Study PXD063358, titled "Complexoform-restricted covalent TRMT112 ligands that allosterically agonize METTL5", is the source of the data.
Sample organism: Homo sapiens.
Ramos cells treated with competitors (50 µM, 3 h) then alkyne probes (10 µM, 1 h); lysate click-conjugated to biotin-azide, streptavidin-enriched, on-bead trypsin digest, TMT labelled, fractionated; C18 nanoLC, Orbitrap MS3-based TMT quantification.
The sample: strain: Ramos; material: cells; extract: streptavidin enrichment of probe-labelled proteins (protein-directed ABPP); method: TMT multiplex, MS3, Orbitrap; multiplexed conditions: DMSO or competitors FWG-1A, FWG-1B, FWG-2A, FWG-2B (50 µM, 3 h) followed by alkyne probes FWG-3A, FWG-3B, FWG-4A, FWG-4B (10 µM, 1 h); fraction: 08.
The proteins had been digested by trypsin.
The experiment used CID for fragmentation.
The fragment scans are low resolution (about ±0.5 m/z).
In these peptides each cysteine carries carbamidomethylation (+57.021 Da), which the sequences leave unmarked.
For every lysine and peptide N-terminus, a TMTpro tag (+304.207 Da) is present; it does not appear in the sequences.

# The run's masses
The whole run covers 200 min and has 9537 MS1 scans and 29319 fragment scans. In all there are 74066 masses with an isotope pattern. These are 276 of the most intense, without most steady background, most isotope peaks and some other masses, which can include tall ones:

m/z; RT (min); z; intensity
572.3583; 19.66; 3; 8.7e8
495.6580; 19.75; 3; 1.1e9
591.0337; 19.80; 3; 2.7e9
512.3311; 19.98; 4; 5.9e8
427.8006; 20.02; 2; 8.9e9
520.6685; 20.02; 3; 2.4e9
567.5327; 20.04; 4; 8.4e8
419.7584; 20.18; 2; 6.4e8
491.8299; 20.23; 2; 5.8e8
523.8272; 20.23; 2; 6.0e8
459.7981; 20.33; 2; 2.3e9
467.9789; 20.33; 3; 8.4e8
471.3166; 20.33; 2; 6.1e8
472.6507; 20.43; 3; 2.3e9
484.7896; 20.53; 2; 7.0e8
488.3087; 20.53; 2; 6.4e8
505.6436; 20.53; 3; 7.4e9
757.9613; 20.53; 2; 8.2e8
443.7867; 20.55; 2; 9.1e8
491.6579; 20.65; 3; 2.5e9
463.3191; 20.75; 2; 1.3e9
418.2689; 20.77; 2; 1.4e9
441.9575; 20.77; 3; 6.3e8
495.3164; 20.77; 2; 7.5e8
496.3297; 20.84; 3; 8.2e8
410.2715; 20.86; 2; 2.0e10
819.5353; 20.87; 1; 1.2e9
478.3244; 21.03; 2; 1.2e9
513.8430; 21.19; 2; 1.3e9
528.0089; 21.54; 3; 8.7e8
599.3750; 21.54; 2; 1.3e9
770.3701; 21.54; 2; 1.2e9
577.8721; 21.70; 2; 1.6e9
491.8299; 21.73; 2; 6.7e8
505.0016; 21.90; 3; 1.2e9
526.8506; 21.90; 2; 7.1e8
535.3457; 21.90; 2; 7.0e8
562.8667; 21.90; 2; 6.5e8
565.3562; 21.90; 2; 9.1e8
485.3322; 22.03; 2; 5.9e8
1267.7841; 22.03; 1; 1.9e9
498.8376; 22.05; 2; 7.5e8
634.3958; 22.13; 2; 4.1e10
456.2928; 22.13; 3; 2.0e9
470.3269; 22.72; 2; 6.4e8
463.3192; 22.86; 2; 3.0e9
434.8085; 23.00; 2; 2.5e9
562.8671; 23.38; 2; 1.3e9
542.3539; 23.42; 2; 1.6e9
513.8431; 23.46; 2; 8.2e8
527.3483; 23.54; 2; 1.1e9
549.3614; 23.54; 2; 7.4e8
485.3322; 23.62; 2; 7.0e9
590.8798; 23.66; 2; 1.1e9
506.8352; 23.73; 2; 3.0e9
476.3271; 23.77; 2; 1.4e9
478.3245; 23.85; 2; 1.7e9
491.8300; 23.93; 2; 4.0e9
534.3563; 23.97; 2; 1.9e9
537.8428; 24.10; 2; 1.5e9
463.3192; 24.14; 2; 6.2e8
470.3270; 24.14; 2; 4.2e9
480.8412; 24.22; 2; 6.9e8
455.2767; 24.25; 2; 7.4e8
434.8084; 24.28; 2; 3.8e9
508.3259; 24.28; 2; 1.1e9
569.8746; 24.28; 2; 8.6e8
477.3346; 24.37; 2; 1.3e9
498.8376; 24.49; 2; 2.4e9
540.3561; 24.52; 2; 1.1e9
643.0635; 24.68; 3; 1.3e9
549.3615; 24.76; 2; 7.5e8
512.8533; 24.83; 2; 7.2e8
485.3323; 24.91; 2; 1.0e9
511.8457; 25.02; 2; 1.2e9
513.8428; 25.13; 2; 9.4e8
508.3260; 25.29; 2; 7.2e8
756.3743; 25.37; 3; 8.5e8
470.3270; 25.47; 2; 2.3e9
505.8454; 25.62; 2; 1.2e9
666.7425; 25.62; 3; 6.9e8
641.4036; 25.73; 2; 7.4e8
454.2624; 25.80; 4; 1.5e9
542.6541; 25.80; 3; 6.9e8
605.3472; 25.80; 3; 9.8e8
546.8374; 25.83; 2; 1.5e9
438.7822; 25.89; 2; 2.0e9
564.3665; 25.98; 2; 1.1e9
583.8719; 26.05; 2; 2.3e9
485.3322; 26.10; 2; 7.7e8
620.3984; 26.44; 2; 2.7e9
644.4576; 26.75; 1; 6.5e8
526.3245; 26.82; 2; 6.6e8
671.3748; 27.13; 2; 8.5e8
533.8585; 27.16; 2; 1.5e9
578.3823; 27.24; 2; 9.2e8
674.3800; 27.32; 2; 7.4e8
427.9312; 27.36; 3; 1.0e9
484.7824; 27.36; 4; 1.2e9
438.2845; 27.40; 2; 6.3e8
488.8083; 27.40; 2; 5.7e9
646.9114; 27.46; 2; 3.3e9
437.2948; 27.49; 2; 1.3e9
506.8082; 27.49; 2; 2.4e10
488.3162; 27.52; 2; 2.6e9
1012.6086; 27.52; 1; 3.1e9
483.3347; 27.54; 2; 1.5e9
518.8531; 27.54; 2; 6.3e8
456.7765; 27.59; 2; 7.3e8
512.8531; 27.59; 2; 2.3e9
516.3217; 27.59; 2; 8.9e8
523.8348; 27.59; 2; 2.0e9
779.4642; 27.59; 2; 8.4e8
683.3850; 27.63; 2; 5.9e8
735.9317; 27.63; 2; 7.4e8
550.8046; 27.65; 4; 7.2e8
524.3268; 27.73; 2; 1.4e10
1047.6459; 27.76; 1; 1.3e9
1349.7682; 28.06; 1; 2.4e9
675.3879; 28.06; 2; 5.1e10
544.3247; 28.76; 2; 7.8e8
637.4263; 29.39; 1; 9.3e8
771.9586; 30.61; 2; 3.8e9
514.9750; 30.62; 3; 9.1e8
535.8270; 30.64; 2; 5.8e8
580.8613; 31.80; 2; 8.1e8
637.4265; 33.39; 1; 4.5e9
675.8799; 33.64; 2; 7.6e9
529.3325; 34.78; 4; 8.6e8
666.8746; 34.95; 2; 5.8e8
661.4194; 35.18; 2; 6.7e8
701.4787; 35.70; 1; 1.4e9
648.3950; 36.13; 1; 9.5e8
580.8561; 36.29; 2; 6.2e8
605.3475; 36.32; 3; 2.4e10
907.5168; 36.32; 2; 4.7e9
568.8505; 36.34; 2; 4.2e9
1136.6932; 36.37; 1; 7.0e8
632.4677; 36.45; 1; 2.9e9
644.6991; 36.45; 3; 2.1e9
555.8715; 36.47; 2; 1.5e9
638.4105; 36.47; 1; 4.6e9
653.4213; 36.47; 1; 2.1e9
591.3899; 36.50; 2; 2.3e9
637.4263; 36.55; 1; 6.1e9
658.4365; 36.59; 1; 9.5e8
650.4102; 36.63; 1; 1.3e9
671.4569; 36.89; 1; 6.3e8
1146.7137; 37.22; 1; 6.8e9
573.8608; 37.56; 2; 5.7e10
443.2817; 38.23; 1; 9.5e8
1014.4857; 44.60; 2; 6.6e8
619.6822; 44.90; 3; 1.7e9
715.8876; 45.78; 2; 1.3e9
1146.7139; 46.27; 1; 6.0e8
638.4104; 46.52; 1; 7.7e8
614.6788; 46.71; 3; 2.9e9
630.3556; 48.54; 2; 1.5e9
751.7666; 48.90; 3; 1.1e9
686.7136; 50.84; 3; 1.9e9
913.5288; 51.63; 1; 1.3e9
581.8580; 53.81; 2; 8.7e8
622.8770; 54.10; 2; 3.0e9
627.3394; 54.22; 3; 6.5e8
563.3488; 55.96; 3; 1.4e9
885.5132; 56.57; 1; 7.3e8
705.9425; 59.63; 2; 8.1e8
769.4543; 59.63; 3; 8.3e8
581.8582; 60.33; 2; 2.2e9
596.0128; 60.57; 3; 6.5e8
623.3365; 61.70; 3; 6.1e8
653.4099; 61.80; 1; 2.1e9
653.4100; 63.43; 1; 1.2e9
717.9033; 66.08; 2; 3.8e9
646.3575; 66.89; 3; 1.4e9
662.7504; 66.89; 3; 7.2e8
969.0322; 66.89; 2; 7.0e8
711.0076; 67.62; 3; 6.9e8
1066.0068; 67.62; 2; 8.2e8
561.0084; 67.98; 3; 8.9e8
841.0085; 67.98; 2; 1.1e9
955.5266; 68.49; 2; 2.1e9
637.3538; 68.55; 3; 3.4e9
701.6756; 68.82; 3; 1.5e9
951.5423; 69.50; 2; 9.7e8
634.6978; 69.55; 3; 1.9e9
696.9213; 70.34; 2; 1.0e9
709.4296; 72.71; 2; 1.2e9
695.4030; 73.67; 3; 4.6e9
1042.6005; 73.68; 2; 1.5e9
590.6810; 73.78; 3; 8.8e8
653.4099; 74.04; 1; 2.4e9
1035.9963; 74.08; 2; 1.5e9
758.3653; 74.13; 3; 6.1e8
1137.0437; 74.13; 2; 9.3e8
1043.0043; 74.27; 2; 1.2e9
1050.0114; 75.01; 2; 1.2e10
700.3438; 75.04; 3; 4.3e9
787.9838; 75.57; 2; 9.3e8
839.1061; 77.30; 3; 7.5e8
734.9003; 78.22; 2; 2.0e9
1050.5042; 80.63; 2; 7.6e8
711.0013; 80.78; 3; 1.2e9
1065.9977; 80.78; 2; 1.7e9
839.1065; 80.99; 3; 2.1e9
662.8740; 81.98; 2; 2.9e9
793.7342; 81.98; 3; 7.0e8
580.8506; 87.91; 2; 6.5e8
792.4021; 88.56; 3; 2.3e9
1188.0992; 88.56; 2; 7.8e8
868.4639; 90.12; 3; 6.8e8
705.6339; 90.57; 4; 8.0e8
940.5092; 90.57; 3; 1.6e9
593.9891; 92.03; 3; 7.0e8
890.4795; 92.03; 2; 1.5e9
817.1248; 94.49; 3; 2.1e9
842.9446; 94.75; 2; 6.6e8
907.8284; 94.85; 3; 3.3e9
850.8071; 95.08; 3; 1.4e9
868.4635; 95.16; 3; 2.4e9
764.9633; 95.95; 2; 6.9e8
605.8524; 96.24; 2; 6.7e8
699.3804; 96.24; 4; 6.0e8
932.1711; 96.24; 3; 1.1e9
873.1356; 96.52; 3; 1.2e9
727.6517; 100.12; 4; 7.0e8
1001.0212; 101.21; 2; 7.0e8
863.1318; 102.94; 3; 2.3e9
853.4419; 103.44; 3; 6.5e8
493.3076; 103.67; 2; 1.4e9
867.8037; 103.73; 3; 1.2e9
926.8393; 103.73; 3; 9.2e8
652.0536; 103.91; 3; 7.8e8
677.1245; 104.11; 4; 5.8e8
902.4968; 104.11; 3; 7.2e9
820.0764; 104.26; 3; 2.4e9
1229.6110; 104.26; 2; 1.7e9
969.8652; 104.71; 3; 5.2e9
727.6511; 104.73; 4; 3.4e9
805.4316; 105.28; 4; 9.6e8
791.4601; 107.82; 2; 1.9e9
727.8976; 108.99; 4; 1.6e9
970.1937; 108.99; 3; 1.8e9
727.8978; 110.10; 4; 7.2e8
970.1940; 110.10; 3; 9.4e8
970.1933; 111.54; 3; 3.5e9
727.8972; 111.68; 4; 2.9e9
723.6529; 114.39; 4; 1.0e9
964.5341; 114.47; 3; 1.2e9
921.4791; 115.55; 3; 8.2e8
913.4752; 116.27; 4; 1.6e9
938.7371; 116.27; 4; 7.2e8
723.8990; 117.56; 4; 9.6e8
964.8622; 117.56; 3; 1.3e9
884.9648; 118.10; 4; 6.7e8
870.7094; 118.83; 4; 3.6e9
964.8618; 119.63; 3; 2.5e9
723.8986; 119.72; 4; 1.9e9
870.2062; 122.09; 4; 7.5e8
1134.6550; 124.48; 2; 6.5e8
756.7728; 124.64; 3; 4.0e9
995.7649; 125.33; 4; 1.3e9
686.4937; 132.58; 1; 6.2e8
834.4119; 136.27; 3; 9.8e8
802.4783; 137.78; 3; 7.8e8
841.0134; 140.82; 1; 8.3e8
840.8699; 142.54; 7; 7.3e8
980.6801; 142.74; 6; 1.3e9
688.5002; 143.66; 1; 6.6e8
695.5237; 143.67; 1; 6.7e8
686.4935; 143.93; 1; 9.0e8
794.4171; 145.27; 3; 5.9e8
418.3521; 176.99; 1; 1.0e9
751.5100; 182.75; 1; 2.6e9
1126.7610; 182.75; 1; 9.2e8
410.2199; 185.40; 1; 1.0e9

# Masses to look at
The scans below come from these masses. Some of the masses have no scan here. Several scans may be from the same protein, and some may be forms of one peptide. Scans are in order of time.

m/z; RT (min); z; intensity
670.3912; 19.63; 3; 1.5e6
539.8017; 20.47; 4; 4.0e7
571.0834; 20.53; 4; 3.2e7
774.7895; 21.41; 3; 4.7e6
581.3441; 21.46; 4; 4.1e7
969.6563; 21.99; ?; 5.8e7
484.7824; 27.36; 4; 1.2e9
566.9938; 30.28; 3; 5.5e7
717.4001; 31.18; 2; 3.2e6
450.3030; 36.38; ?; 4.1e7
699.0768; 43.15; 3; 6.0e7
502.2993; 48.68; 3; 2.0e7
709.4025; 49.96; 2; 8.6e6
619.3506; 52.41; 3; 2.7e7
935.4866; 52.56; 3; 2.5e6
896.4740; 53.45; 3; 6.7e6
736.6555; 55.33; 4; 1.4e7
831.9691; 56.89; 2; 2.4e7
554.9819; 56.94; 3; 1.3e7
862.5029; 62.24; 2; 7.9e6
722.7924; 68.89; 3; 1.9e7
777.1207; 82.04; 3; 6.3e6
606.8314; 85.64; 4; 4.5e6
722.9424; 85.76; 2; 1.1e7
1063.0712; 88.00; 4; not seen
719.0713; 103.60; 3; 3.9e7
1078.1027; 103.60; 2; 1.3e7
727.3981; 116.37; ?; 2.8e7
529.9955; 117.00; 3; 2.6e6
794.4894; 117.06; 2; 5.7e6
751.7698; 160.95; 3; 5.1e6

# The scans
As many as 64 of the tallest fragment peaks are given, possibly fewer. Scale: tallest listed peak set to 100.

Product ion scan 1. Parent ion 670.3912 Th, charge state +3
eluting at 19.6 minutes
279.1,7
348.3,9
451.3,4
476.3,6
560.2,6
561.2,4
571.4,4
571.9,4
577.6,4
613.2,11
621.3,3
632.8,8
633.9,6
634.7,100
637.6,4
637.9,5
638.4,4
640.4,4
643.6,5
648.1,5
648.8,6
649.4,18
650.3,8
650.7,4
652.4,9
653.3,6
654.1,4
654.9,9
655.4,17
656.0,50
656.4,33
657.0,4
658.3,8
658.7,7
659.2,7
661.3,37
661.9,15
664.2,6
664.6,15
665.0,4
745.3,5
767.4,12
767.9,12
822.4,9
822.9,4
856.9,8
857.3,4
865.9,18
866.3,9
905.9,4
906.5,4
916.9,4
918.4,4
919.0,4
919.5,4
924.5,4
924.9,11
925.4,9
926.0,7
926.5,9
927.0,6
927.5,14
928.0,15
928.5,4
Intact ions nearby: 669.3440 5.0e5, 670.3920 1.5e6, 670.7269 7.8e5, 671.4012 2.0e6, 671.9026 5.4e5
Likeliest peptide: unknown

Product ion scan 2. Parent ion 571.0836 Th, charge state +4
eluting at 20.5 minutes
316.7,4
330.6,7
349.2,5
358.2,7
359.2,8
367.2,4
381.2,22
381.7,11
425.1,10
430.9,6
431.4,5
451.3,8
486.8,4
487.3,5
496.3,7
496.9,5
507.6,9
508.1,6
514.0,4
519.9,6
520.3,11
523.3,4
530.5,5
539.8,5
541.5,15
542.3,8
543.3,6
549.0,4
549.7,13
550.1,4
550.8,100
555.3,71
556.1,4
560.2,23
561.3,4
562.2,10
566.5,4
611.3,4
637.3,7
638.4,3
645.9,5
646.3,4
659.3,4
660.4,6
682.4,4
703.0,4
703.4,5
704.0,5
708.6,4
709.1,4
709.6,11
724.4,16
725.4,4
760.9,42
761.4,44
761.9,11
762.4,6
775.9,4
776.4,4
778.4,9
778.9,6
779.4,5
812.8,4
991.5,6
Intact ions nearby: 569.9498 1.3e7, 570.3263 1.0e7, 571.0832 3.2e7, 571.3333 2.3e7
Likeliest peptide: AM(+15.99)HTPKPAVSGEK
Confidence in the match: 98%
Protein: Proliferation marker protein Ki-67 (MKI67, P46013)
Interpreted peaks: 381.2 = b4(2+); 451.3 = y1; 496.3 = y7(2+); 507.6 = y9(3+); 520.3 = b9(3+); 523.3 = b2; 541.5 = y10(3+); 637.3 = y3; 638.4 = y3 13C; 645.9 = b6(2+); 660.4 = b3; 724.4 = y4; 725.4 = y4 13C; 760.9 = y9(2+); 761.4 = b4; 991.5 = y7

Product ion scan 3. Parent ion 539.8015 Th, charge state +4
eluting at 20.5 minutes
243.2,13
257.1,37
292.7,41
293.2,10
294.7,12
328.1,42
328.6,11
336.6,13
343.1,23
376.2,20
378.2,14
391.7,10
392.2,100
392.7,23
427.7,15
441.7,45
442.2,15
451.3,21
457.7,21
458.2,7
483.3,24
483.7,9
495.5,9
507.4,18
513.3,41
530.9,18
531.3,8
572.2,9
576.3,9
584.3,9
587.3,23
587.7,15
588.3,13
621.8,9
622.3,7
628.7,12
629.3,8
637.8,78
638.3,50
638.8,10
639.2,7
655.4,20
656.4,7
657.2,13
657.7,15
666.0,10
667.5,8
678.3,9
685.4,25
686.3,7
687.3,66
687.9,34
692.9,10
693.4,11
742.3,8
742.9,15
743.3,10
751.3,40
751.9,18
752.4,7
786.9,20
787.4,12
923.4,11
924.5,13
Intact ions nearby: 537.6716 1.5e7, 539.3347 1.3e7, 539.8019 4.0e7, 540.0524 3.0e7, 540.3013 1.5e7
Likeliest peptide: AHAAQVTCVAASPHK
Confidence in the match: 99%
Protein: Methylosome protein WDR77 (WDR77, Q9BQA1)
Interpreted peaks: 257.1 = b2(2+); 292.7 = b3(2+); 294.7 = y2(2+); 328.1 = b4(2+); 343.1 = y3(2+); 376.2 = b1; 392.2 = b5(2+) or y8(3+); 441.7 = b6(2+); 451.3 = y1; 457.7 = y6(2+); 483.3 = b7-H2O(2+); 507.4 = y7(2+); 513.3 = b2; 572.2 = b8(2+); 584.3 = b3; 587.3 = y8(2+); 621.8 = b9(2+); 637.8 = y9(2+); 655.4 = b4; 656.4 = b4 13C; 657.2 = b10(2+); 685.4 = y3; 686.3 = y3 13C; 687.3 = y10(2+); 692.9 = b11(2+); 742.3 = y11-H2O(2+); 751.3 = y11(2+); 786.9 = y12(2+)

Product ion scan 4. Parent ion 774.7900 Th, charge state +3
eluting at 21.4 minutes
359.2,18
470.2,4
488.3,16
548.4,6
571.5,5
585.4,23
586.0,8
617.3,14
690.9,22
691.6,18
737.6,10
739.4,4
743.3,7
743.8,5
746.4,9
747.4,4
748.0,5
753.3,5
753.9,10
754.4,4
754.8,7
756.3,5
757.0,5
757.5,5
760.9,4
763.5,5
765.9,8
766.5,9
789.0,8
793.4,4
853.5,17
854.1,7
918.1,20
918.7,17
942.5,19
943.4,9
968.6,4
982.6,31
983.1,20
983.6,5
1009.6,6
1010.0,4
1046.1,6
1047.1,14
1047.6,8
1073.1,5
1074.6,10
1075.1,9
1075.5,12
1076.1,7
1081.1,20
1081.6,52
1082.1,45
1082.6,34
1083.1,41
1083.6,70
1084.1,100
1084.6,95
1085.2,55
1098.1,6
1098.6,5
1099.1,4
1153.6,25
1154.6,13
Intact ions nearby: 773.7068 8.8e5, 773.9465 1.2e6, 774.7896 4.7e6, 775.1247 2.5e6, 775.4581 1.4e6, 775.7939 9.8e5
Likeliest peptide: KKPNPVEEEPSR
Confidence in the match: 99%
Protein: Proliferation marker protein Ki-67 (MKI67, P46013)
Interpreted peaks: 359.2 = y3; 470.2 = y4-H2O; 488.3 = y4; 585.4 = b2(2+); 617.3 = y5; 690.9 = b4(2+); 737.6 = b1; 746.4 = y6; 747.4 = y6 13C; 789.0 = b6(2+); 793.4 = y11(2+); 853.5 = b7(2+); 918.1 = b8(2+); 942.5 = y8; 943.4 = y8 13C; 982.6 = b9(2+); 1074.6 = b11(2+); 1153.6 = y10; 1154.6 = y10 13C

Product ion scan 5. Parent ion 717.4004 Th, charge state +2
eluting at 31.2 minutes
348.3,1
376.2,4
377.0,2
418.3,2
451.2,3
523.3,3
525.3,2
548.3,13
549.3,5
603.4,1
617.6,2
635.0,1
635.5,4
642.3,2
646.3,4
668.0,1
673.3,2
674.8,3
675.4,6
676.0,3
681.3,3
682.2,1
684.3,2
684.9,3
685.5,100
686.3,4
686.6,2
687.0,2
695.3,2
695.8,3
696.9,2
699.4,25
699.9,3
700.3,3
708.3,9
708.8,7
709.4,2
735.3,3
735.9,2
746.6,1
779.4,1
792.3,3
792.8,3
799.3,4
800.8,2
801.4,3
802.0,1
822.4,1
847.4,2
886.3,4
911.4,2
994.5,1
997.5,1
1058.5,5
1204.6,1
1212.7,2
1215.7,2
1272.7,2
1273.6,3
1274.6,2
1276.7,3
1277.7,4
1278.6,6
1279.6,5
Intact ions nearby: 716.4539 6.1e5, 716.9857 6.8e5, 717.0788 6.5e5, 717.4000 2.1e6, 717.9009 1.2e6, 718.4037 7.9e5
Likeliest peptide: AFM(+15.99)ESPK
Confidence in the match: 98%
Protein: Proliferation marker protein Ki-67 (MKI67, P46013)
Interpreted peaks: 376.2 = b1; 451.2 = y1; 523.3 = b2; 548.3 = y2; 549.3 = y2 13C; 635.5 = y3; 708.3 = precursor-H2O(2+); 799.3 = b4; 886.3 = b5; 1058.5 = y6

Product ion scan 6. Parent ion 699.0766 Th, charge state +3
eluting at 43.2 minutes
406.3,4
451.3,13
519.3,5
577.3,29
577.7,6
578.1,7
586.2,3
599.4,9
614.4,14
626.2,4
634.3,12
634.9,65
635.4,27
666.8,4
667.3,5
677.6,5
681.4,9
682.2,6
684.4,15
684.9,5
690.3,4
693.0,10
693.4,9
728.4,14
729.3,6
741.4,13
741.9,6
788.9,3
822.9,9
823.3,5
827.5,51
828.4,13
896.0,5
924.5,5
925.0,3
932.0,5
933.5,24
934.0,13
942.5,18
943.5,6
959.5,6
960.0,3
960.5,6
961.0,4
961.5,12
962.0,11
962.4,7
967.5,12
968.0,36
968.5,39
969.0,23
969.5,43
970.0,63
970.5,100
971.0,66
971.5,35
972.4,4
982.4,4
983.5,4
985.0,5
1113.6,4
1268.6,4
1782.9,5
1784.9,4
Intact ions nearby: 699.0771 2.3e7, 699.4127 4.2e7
Likeliest peptide: TLSKDDVNYK
Confidence in the match: 99%
Protein: Phosphatidylserine synthase 1 (PTDSS1, P48651)
Interpreted peaks: 406.3 = b1; 451.3 = y1; 519.3 = b2; 577.3 = b5(2+); 614.4 = y2; 634.9 = b6(2+); 684.4 = b7(2+); 693.0 = precursor-H2O(3+); 728.4 = y3; 729.3 = y3 13C; 741.4 = b8(2+); 788.9 = y8(2+); 822.9 = b9(2+); 827.5 = y4; 828.4 = y4 13C; 924.5 = y5-H2O; 942.5 = y5; 943.5 = y5 13C; 1268.6 = b6

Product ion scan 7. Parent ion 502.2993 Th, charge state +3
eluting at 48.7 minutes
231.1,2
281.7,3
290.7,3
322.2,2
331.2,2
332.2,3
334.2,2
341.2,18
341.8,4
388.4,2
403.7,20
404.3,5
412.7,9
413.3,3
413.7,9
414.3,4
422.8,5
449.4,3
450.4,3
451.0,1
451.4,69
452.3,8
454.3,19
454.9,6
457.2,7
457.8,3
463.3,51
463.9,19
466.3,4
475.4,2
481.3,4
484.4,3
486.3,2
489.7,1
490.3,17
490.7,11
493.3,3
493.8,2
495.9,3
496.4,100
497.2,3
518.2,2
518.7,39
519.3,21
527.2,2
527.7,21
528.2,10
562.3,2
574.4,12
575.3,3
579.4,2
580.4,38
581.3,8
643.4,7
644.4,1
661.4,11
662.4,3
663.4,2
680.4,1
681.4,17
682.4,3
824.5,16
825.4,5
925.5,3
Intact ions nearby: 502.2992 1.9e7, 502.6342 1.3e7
Likeliest peptide: GIVSYTEK
Confidence in the match: 99%
Protein: Prolyl endopeptidase-like (PREPL, Q4J6C6)
Interpreted peaks: 290.7 = y2(2+); 322.2 = b4-H2O(2+); 341.2 = y3(2+); 403.7 = b5-H2O(2+); 412.7 = b5(2+); 413.7 = y4-H2O(2+); 422.8 = y4(2+); 451.4 = y1; 452.3 = y1 13C; 454.3 = b6-H2O(2+); 463.3 = b6(2+); 466.3 = y5(2+); 475.4 = b2; 496.4 = precursor-H2O(3+); 518.7 = b7-H2O(2+); 527.7 = b7(2+); 574.4 = b3; 575.3 = b3 13C; 580.4 = y2; 581.3 = y2 13C; 643.4 = b4-H2O; 644.4 = b4-H2O 13C; 661.4 = b4; 662.4 = b4 13C; 681.4 = y3; 682.4 = y3 13C; 824.5 = b5; 825.4 = b5 13C; 925.5 = b6

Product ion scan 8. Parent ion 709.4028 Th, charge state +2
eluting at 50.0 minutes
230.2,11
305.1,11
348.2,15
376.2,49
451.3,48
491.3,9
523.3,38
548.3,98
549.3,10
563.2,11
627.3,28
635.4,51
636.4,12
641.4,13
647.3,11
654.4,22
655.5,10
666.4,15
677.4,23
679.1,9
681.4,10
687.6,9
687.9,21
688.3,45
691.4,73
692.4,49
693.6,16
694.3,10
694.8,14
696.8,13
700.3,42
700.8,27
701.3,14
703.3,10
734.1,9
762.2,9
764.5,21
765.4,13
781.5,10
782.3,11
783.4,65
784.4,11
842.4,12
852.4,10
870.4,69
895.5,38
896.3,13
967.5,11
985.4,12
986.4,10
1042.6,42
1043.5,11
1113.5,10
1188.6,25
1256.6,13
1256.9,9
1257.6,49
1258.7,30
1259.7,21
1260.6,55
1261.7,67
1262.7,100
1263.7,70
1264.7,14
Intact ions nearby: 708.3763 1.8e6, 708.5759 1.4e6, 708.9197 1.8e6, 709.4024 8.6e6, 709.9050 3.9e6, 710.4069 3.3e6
Compared with scan 5, this peptide measures about 16.00 Da lighter. Recurring here: that scan's b1, b2, y1, y2 and y3. Moved by the same mass: scan 5's b4 to 783.4, b5 to 870.4, y6 to 1042.6.
Likeliest peptide: AFMESPK
Confidence in the match: 99%
Protein: Proliferation marker protein Ki-67 (MKI67, P46013)
Interpreted peaks: 348.2 = a1; 376.2 = b1; 451.3 = y1; 523.3 = b2; 548.3 = y2; 549.3 = y2 13C; 635.4 = y3; 654.4 = b3; 655.5 = b3 13C; 700.3 = precursor-H2O(2+); 764.5 = y4; 765.4 = y4 13C; 783.4 = b4; 784.4 = b4 13C; 842.4 = a5; 852.4 = b5-H2O; 870.4 = b5; 895.5 = y5; 896.3 = y5 13C; 967.5 = b6; 1042.6 = y6; 1043.5 = y6 13C

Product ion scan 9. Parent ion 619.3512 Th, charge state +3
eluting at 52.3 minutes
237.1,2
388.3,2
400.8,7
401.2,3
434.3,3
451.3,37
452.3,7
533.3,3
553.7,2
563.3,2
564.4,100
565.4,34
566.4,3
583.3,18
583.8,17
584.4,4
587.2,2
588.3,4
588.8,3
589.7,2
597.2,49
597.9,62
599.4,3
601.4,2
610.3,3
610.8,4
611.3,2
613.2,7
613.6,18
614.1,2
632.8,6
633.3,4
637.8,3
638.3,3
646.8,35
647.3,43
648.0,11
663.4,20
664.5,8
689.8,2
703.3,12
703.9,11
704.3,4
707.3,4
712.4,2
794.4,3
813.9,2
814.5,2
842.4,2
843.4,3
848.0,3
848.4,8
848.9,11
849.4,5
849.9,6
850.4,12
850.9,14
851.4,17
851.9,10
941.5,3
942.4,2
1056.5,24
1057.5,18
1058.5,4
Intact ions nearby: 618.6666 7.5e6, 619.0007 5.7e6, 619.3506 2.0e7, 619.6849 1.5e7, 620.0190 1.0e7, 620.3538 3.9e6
Likeliest peptide: EVSSSFDHVIK
Confidence in the match: 99%
Protein: Mitochondrial carrier homolog 2 (MTCH2, Q9Y6C9)
Interpreted peaks: 451.3 = y1; 452.3 = y1 13C; 533.3 = b2; 564.4 = y2; 565.4 = y2 13C; 597.2 = b8(2+); 613.6 = precursor-H2O(3+); 647.3 = b9(2+); 663.4 = y3; 664.5 = y3 13C; 707.3 = b4; 794.4 = b5; 941.5 = b6; 942.4 = b6 13C; 1056.5 = b7; 1057.5 = b7 13C

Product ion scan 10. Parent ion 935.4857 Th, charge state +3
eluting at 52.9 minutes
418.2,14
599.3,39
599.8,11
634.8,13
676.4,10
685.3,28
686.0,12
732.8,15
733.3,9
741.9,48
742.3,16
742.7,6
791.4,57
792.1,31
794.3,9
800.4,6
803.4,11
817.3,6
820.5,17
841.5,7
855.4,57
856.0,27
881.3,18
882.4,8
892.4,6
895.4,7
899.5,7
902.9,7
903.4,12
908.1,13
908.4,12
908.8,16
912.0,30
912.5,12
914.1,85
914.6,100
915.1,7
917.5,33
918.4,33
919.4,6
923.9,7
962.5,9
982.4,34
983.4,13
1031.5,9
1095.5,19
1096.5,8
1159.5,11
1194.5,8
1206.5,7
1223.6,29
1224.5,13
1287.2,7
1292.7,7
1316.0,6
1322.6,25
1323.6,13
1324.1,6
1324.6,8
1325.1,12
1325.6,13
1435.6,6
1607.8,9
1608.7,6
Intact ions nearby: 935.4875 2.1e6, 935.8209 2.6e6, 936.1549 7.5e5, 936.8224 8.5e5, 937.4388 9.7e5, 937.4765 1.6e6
Likeliest peptide: KACNDATLVQITSNM(+15.99)DSVGR
Confidence in the match: 99%
Protein: Guanine nucleotide-binding protein subunit beta-4 (GNB4, Q9HAV0)
Interpreted peaks: 418.2 = y4; 599.3 = b5(2+); 634.8 = b6(2+); 685.3 = b7(2+); 741.9 = b8(2+); 791.4 = b9(2+); 794.3 = y7; 855.4 = b10(2+); 881.3 = y8; 882.4 = y8 13C; 902.9 = b11-H2O(2+); 912.0 = b11(2+); 962.5 = b12(2+); 982.4 = y9; 983.4 = y9 13C; 1095.5 = y10; 1096.5 = y10 13C; 1194.5 = b16(2+); 1206.5 = y11-NH3; 1223.6 = y11; 1224.5 = y11 13C; 1287.2 = b18(2+); 1322.6 = y12; 1323.6 = y12 13C; 1435.6 = y13; 1607.8 = y15; 1608.7 = y15 13C

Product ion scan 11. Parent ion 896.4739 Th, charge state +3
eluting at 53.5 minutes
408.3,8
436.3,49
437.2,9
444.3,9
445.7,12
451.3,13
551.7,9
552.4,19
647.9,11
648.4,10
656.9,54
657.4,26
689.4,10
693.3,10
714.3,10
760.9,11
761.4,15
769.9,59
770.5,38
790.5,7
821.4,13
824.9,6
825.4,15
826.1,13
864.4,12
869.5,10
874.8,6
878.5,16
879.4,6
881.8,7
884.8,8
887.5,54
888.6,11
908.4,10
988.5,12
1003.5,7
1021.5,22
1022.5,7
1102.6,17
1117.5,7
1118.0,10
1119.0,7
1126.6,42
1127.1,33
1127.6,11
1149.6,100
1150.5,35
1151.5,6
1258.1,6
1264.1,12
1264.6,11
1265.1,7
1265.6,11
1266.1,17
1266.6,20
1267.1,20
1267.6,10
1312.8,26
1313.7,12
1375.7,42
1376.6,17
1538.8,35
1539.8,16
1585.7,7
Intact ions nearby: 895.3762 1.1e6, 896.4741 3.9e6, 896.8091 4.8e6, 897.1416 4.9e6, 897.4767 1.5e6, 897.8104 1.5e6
Likeliest peptide: MPCQSLQPEPINTPTHTK
Confidence in the match: 99%
Protein: Proliferation marker protein Ki-67 (MKI67, P46013)
Interpreted peaks: 408.3 = a1; 436.3 = b1; 437.2 = b1 13C; 444.3 = y5(2+); 451.3 = y1; 551.7 = y7(2+); 552.4 = y2; 647.9 = y9-H2O(2+); 656.9 = y9(2+); 689.4 = y3; 693.3 = b3; 760.9 = y11-H2O(2+); 769.9 = y11(2+); 790.5 = y4; 821.4 = b4; 824.9 = y12-H2O(2+); 869.5 = y5-H2O; 887.5 = y5; 888.6 = y5 13C; 908.4 = b5; 988.5 = y6; 1003.5 = b6-H2O; 1021.5 = b6; 1022.5 = b6 13C; 1102.6 = y7; 1117.5 = y17-H2O(2+); 1126.6 = y17(2+); 1149.6 = b7; 1150.5 = b7 13C; 1312.8 = y9; 1313.7 = y9 13C; 1375.7 = b9; 1376.6 = b9 13C; 1538.8 = y11; 1539.8 = y11 13C; 1585.7 = b11

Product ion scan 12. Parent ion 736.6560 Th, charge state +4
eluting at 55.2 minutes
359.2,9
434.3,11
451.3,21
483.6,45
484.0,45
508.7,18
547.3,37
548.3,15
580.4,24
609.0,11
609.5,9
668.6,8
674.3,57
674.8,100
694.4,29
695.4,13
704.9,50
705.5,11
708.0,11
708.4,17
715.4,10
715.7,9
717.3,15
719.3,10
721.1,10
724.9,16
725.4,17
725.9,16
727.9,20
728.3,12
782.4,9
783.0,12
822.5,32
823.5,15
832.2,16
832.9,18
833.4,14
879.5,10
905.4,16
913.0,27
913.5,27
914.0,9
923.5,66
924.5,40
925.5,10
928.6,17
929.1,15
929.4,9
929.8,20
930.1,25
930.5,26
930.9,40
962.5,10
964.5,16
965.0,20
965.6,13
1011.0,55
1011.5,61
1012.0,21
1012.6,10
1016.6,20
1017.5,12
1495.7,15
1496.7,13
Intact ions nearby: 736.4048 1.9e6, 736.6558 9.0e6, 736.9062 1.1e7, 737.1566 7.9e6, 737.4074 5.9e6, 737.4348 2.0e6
Likeliest peptide: ELFQTPVCTDKPTTHEK
Confidence in the match: 99%
Protein: Proliferation marker protein Ki-67 (MKI67, P46013)
Interpreted peaks: 359.2 = y3(2+); 434.3 = b1; 451.3 = y1; 508.7 = y6(2+); 547.3 = b2; 548.3 = b2 13C; 580.4 = y2; 609.0 = y10(3+); 674.8 = y12(3+); 694.4 = b3; 695.4 = b3 13C; 717.3 = y3; 724.9 = y7(2+); 782.4 = y8(2+); 822.5 = b4; 823.5 = b4 13C; 832.9 = y9(2+); 913.0 = y10(2+); 923.5 = b5; 924.5 = b5 13C; 962.5 = y11(2+); 965.0 = b11(2+); 1011.5 = y12(2+); 1016.6 = y6; 1017.5 = y6 13C; 1495.7 = b10; 1496.7 = b10 13C

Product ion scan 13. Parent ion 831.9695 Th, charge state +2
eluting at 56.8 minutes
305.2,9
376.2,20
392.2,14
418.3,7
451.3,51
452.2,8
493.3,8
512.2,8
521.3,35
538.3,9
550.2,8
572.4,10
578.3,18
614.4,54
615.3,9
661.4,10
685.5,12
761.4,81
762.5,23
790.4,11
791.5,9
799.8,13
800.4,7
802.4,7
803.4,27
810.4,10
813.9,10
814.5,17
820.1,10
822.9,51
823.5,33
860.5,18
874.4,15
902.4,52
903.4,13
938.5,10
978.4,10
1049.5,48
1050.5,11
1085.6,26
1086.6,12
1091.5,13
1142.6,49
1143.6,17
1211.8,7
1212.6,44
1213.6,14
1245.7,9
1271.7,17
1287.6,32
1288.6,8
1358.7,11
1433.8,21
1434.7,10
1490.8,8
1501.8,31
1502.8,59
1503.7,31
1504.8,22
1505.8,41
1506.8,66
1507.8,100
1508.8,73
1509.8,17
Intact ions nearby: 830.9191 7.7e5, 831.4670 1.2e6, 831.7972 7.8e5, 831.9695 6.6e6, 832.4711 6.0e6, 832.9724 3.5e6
Likeliest peptide: SEGPQVFYK
Confidence in the match: 99%
Protein: Mitochondrial thiamine pyrophosphate carrier (SLC25A19, Q9HC21)
Interpreted peaks: 392.2 = b1; 451.3 = y1; 452.2 = y1 13C; 493.3 = a2; 521.3 = b2; 550.2 = a3; 578.3 = b3; 614.4 = y2; 615.3 = y2 13C; 761.4 = y3; 762.5 = y3 13C; 803.4 = b5; 822.9 = precursor-H2O(2+); 860.5 = y4; 874.4 = a6; 902.4 = b6; 903.4 = b6 13C; 1049.5 = b7; 1050.5 = b7 13C; 1085.6 = y6; 1086.6 = y6 13C; 1142.6 = y7; 1143.6 = y7 13C; 1212.6 = b8; 1213.6 = b8 13C; 1271.7 = y8

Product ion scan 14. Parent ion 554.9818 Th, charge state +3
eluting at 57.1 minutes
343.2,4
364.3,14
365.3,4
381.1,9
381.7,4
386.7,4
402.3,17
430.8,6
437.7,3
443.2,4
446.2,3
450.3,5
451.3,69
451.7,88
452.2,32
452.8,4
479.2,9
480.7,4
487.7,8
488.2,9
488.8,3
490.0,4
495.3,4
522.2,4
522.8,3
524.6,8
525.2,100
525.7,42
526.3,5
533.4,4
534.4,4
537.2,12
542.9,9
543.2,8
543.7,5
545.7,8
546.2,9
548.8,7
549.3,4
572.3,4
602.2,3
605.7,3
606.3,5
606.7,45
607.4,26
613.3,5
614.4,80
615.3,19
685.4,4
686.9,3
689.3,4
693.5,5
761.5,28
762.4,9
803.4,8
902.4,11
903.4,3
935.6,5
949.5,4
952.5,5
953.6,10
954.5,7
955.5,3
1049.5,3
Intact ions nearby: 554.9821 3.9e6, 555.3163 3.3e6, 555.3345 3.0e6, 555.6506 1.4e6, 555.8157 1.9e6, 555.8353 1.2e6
The same neutral mass as scan 13, in a different charge state and at about the same time. Shared peaks include that scan's b5, b6, b7, y1, y2 and y3.
Likeliest peptide: SEGPQVFYK
Confidence in the match: 99%
Protein: Mitochondrial thiamine pyrophosphate carrier (SLC25A19, Q9HC21)
Interpreted peaks: 364.3 = a1; 402.3 = b5(2+); 430.8 = y4(2+); 451.3 = y1; 451.7 = b6(2+); 525.2 = b7(2+); 606.7 = b8(2+); 614.4 = y2; 615.3 = y2 13C; 761.5 = y3; 762.4 = y3 13C; 803.4 = b5; 902.4 = b6; 903.4 = b6 13C; 1049.5 = b7

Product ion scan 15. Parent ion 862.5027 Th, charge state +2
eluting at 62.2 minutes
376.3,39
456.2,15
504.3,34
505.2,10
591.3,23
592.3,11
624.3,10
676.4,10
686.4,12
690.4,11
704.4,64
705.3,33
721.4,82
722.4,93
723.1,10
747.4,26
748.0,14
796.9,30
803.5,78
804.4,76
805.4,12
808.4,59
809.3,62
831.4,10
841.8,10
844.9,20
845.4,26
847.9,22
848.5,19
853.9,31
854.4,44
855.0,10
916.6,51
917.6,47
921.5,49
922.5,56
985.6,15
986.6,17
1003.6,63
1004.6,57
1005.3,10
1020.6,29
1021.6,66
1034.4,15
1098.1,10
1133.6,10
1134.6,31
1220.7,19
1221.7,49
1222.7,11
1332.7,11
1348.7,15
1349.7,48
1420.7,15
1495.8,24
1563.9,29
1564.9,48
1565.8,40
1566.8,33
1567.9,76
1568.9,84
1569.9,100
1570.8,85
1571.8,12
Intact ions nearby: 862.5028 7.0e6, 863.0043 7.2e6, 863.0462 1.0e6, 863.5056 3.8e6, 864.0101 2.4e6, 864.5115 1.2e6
Likeliest peptide: AQSLVISPPAPSPR
Confidence in the match: 99%
Protein: Proliferation marker protein Ki-67 (MKI67, P46013)
Interpreted peaks: 376.3 = b1; 456.2 = y4; 504.3 = b2; 505.2 = b2 13C; 591.3 = b3; 592.3 = b3 13C; 624.3 = y6; 676.4 = a4; 686.4 = b4-H2O; 704.4 = b4; 705.3 = b4 13C; 721.4 = y7; 803.5 = b5; 808.4 = y8; 916.6 = b6; 921.5 = y9; 985.6 = b7-H2O; 986.6 = b7-NH3; 1003.6 = b7; 1020.6 = y10; 1133.6 = y11; 1220.7 = y12; 1348.7 = y13

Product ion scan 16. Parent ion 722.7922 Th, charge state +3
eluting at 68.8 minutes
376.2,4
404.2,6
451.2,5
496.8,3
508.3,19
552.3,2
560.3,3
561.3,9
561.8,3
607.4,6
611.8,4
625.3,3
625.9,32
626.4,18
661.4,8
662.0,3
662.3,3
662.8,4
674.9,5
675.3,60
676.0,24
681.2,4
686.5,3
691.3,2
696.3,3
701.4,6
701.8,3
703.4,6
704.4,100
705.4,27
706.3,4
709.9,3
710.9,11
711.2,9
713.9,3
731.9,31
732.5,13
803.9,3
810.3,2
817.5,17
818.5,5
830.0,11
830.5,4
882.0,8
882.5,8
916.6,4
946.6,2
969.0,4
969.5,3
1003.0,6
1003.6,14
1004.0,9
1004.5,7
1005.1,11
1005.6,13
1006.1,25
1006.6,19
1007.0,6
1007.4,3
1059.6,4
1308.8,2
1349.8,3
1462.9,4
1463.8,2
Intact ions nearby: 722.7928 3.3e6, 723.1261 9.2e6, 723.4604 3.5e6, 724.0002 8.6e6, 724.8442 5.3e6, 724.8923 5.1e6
Likeliest peptide: VGVKEEVLPVGK
Confidence in the match: 99%
Protein: Proliferation marker protein Ki-67 (MKI67, P46013)
Interpreted peaks: 376.2 = a1; 404.2 = b1; 451.2 = y1; 496.8 = b4(2+); 508.3 = y2; 560.3 = b3; 561.3 = b5(2+); 607.4 = y3; 625.9 = b6(2+); 675.3 = b7(2+); 686.5 = y4-H2O; 704.4 = y4; 705.4 = y4 13C; 731.9 = b8(2+); 803.9 = y9(2+); 817.5 = y5; 818.5 = y5 13C; 830.0 = b10(2+); 882.5 = y11(2+); 916.6 = y6; 1349.8 = b7; 1462.9 = b8; 1463.8 = b8 13C

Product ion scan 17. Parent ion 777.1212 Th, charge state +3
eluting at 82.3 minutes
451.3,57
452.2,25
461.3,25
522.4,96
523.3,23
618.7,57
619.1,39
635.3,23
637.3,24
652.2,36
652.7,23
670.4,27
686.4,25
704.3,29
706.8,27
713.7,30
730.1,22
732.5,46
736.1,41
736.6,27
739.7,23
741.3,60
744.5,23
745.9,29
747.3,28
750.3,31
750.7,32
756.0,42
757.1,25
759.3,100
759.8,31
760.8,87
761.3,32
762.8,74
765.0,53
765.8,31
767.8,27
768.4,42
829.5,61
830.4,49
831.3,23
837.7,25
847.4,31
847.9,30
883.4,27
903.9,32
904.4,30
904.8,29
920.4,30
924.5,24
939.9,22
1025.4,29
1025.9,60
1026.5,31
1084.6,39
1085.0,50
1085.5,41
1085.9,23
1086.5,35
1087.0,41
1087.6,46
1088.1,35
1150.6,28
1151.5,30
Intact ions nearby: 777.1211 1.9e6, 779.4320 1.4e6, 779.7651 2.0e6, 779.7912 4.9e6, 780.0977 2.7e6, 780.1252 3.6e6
Likeliest peptide: RGTHTTVSQVQPPPSK picked at isotope +1
Confidence in the match: 60%
Protein: NCK-interacting protein with SH3 domain (NCKIPSD, Q9NZQ3), if the peptide is right
Interpreted peaks: 451.3 = y1; 461.3 = b1; 635.3 = y3; 637.3 = b9(2+); 686.4 = b10(2+) or y10(2+); 732.5 = y4; 736.6 = y11(2+); 750.7 = b11(2+); 829.5 = y5; 847.4 = b13(2+); 939.9 = b15(2+)

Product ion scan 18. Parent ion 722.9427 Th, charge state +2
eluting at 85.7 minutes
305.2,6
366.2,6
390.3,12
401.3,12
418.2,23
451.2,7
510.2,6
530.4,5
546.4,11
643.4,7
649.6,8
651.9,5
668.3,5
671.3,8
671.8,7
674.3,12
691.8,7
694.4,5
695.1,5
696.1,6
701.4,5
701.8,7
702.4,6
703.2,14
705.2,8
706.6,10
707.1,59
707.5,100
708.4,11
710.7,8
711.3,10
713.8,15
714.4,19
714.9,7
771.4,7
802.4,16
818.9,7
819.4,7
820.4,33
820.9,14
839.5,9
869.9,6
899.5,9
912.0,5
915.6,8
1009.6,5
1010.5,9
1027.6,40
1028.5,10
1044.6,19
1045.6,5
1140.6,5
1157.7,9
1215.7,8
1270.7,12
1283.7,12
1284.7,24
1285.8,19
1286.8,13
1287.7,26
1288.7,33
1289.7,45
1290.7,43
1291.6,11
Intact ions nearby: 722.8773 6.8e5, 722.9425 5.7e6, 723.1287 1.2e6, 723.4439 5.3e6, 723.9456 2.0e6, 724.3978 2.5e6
Likeliest peptide: IQQGALELLR
Confidence in the match: 99%
Protein: Nuclear pore complex protein Nup205 (NUP205, Q92621)
Interpreted peaks: 390.3 = a1; 401.3 = y3; 418.2 = b1; 530.4 = y4; 546.4 = b2; 643.4 = y5; 674.3 = b3; 713.8 = precursor-H2O(2+); 771.4 = y7; 802.4 = b5; 899.5 = y8; 915.6 = b6; 1009.6 = y9-H2O; 1010.5 = y9-NH3; 1027.6 = y9; 1028.5 = y9 13C; 1044.6 = b7; 1045.6 = b7 13C; 1140.6 = b8-NH3; 1157.7 = b8; 1270.7 = b9

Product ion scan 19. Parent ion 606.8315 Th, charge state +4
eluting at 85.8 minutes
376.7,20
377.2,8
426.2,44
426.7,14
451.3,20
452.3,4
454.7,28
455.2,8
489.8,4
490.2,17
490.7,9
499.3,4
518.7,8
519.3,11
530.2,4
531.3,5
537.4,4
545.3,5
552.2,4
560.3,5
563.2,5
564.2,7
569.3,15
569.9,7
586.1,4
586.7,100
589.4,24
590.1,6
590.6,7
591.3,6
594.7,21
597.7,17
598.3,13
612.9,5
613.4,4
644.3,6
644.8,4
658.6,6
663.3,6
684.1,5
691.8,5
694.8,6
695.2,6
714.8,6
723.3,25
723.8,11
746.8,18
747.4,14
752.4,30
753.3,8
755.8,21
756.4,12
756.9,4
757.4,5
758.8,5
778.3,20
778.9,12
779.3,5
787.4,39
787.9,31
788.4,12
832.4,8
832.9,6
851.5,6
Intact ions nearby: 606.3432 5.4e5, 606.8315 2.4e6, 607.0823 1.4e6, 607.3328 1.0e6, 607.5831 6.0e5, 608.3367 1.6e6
Likeliest peptide: no peptide assigned

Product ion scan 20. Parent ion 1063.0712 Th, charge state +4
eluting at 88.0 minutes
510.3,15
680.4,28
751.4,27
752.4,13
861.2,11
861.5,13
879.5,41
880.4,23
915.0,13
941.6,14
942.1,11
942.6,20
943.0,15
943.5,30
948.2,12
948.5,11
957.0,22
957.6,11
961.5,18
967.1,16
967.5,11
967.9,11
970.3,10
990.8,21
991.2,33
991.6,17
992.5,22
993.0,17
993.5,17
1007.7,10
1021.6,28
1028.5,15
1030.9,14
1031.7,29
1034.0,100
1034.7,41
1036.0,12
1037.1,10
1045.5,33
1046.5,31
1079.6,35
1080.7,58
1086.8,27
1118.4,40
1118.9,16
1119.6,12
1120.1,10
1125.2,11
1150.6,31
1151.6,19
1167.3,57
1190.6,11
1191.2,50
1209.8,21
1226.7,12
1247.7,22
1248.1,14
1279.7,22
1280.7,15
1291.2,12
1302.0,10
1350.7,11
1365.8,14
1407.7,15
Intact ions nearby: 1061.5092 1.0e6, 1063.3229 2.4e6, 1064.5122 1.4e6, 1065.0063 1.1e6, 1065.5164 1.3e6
Likeliest peptide: KVEGQLGCKPEVTIECTGAEASIQAGIYATR
Confidence in the match: 99%
Protein: Sorbitol dehydrogenase (SORD, Q00796)
Interpreted peaks: 510.3 = y4; 680.4 = y6; 751.4 = y7; 752.4 = y7 13C; 861.5 = y8-H2O or b15(3+); 879.5 = y8; 880.4 = y8 13C; 957.0 = b9(2+); 991.2 = b19(3+); 992.5 = y9; 1034.0 = y26(3+) or b20(3+); 1079.6 = y10; 1150.6 = y11; 1151.6 = y11 13C; 1167.3 = b24(3+); 1226.7 = b14(2+); 1279.7 = y12; 1280.7 = y12 13C; 1291.2 = b15(2+); 1350.7 = y13; 1407.7 = y14

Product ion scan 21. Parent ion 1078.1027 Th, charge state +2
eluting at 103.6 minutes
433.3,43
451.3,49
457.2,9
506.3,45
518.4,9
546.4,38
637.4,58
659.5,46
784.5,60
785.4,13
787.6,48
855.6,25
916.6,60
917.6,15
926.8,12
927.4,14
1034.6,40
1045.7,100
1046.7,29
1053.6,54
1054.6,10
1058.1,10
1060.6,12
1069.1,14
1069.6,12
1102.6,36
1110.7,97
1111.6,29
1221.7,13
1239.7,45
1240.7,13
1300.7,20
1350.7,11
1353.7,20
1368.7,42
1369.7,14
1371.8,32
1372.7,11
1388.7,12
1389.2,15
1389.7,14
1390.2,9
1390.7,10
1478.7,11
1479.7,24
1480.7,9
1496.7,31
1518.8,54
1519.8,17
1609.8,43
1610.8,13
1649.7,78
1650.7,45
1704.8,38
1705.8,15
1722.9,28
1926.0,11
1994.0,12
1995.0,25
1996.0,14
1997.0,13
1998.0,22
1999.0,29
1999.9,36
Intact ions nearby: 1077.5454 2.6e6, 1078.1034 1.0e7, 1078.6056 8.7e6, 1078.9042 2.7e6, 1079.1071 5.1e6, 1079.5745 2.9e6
Likeliest peptide: QILQEEGPTAFWK
Confidence in the match: 99%
Protein: Mitochondrial thiamine pyrophosphate carrier (SLC25A19, Q9HC21)
Interpreted peaks: 433.3 = b1; 451.3 = y1; 518.4 = a2; 546.4 = b2; 637.4 = y2; 659.5 = b3; 784.5 = y3; 785.4 = y3 13C; 787.6 = b4; 855.6 = y4; 916.6 = b5; 917.6 = b5 13C; 1045.7 = b6; 1046.7 = b6 13C; 1053.6 = y6; 1054.6 = y6 13C; 1069.1 = precursor-H2O(2+); 1102.6 = b7; 1110.7 = y7; 1111.6 = y7 13C; 1221.7 = y8-H2O; 1239.7 = y8; 1240.7 = y8 13C; 1300.7 = b9; 1350.7 = y9-H2O; 1353.7 = b10-H2O; 1368.7 = y9; 1369.7 = y9 13C; 1371.8 = b10; 1372.7 = b10 13C; 1478.7 = y10-H2O; 1479.7 = y10-NH3; 1480.7 = y10-NH3 13C; 1496.7 = y10; 1518.8 = b11; 1519.8 = b11 13C; 1609.8 = y11; 1610.8 = y11 13C; 1704.8 = b12; 1705.8 = b12 13C; 1722.9 = y12

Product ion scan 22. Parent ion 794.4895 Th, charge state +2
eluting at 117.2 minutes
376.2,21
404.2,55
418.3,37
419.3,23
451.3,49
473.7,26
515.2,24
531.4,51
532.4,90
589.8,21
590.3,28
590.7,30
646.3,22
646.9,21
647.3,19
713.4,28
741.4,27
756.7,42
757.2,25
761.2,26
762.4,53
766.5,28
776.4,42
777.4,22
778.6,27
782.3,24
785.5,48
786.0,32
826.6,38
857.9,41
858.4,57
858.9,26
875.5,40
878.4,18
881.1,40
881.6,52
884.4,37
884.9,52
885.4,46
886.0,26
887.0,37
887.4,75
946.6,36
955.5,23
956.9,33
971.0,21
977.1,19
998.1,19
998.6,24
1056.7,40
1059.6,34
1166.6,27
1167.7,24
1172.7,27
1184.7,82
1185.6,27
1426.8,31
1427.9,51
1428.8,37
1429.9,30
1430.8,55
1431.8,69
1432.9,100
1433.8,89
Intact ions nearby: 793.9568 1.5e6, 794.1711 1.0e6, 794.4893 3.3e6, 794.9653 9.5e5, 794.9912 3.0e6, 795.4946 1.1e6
Likeliest peptide: VQTEIALLLQR
Confidence in the match: 99%
Protein: Mitogen-activated protein kinase kinase kinase 7 (MAP3K7, O43318)
Interpreted peaks: 376.2 = a1; 404.2 = b1; 515.2 = b2-NH3; 532.4 = b2; 713.4 = y6; 762.4 = b4; 785.5 = precursor-H2O(2+); 826.6 = y7; 875.5 = b5; 946.6 = b6; 955.5 = y8; 1056.7 = y9; 1059.6 = b7; 1166.6 = y10-H2O; 1167.7 = y10-H2O 13C; 1172.7 = b8; 1184.7 = y10; 1185.6 = y10 13C

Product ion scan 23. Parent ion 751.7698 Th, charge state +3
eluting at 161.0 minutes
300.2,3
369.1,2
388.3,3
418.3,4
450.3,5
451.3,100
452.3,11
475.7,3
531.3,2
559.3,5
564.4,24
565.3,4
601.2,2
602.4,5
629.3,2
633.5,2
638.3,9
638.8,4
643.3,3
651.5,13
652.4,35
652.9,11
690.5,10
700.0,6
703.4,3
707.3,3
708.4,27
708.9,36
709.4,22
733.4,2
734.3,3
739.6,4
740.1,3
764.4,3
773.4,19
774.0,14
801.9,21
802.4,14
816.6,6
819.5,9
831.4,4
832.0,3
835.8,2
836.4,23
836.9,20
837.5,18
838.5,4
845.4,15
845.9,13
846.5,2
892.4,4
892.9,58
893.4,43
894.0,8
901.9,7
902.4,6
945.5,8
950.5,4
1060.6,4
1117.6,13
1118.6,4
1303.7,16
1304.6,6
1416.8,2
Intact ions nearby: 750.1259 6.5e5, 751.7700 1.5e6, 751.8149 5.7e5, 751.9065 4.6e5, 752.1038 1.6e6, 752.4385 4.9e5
Likeliest peptide: ILATLEDGWLEGSLK
Confidence in the match: 99%
Protein: Dynamin-binding protein (DNMBP, Q6XZF7)
Interpreted peaks: 418.3 = b1; 451.3 = y1; 452.3 = y1 13C; 475.7 = y6(2+); 559.3 = b8(2+); 564.4 = y2; 565.3 = y2 13C; 602.4 = b3; 633.5 = y3-H2O; 643.3 = b9-H2O(2+); 651.5 = y3; 652.4 = b9(2+); 690.5 = y4-H2O; 700.0 = b10-H2O(2+); 703.4 = b4; 708.4 = y4; 708.9 = b10(2+); 764.4 = b11-H2O(2+); 773.4 = b11(2+); 801.9 = b12(2+); 816.6 = b5; 819.5 = y5-H2O; 836.4 = b13-H2O(2+); 837.5 = y5; 838.5 = y5 13C; 845.4 = b13(2+); 892.9 = b14-H2O(2+); 945.5 = b6; 950.5 = y6; 1060.6 = b7; 1117.6 = b8; 1303.7 = b9; 1304.6 = b9 13C; 1416.8 = b10

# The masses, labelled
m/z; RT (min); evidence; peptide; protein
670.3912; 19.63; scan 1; unknown; -
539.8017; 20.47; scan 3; AHAAQVTCVAASPHK; WDR77
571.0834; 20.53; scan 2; AM(+15.99)HTPKPAVSGEK; MKI67
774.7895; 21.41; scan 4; KKPNPVEEEPSR; MKI67
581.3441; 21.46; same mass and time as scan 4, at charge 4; KKPNPVEEEPSR; MKI67
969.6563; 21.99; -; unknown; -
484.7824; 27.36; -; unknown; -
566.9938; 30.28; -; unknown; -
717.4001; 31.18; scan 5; AFM(+15.99)ESPK; MKI67
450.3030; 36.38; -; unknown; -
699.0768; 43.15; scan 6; TLSKDDVNYK; PTDSS1
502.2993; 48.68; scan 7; GIVSYTEK; PREPL
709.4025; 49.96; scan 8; AFMESPK; MKI67
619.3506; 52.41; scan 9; EVSSSFDHVIK; MTCH2
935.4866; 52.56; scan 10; KACNDATLVQITSNM(+15.99)DSVGR; GNB4
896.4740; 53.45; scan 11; MPCQSLQPEPINTPTHTK; MKI67
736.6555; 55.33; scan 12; ELFQTPVCTDKPTTHEK; MKI67
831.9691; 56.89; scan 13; SEGPQVFYK; SLC25A19
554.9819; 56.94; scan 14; SEGPQVFYK; SLC25A19
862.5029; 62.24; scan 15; AQSLVISPPAPSPR; MKI67
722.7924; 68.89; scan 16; VGVKEEVLPVGK; MKI67
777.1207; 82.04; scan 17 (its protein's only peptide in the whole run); RGTHTTVSQVQPPPSK picked at isotope +1 (uncertain); NCKIPSD, if the peptide is right (rests on one peptide)
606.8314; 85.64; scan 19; unknown; -
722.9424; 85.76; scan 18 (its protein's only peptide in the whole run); IQQGALELLR; NUP205 (rests on one peptide)
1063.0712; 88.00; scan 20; KVEGQLGCKPEVTIECTGAEASIQAGIYATR; SORD
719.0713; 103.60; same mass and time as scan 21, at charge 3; QILQEEGPTAFWK; SLC25A19
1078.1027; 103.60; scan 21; QILQEEGPTAFWK; SLC25A19
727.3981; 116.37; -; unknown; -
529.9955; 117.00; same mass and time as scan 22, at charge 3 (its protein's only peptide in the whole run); VQTEIALLLQR; MAP3K7 (rests on one peptide)
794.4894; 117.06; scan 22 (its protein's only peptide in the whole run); VQTEIALLLQR; MAP3K7 (rests on one peptide)
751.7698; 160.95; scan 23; ILATLEDGWLEGSLK; DNMBP

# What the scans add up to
- Scans 2, 4, 5, 8, 11, 12, 15 and 16: 7 peptides of Proliferation marker protein Ki-67 (MKI67, P46013). These scans cover residues 573-586, 1005-1022, 1472-1488, 1537-1549, 1675-1681, 2006-2017 and 2652-2663 of its 3256 residues.
- Scans 13, 14 and 21: 2 peptides of Mitochondrial thiamine pyrophosphate carrier (SLC25A19, Q9HC21). These scans cover residues 68-80 and 168-176 of its 320 residues.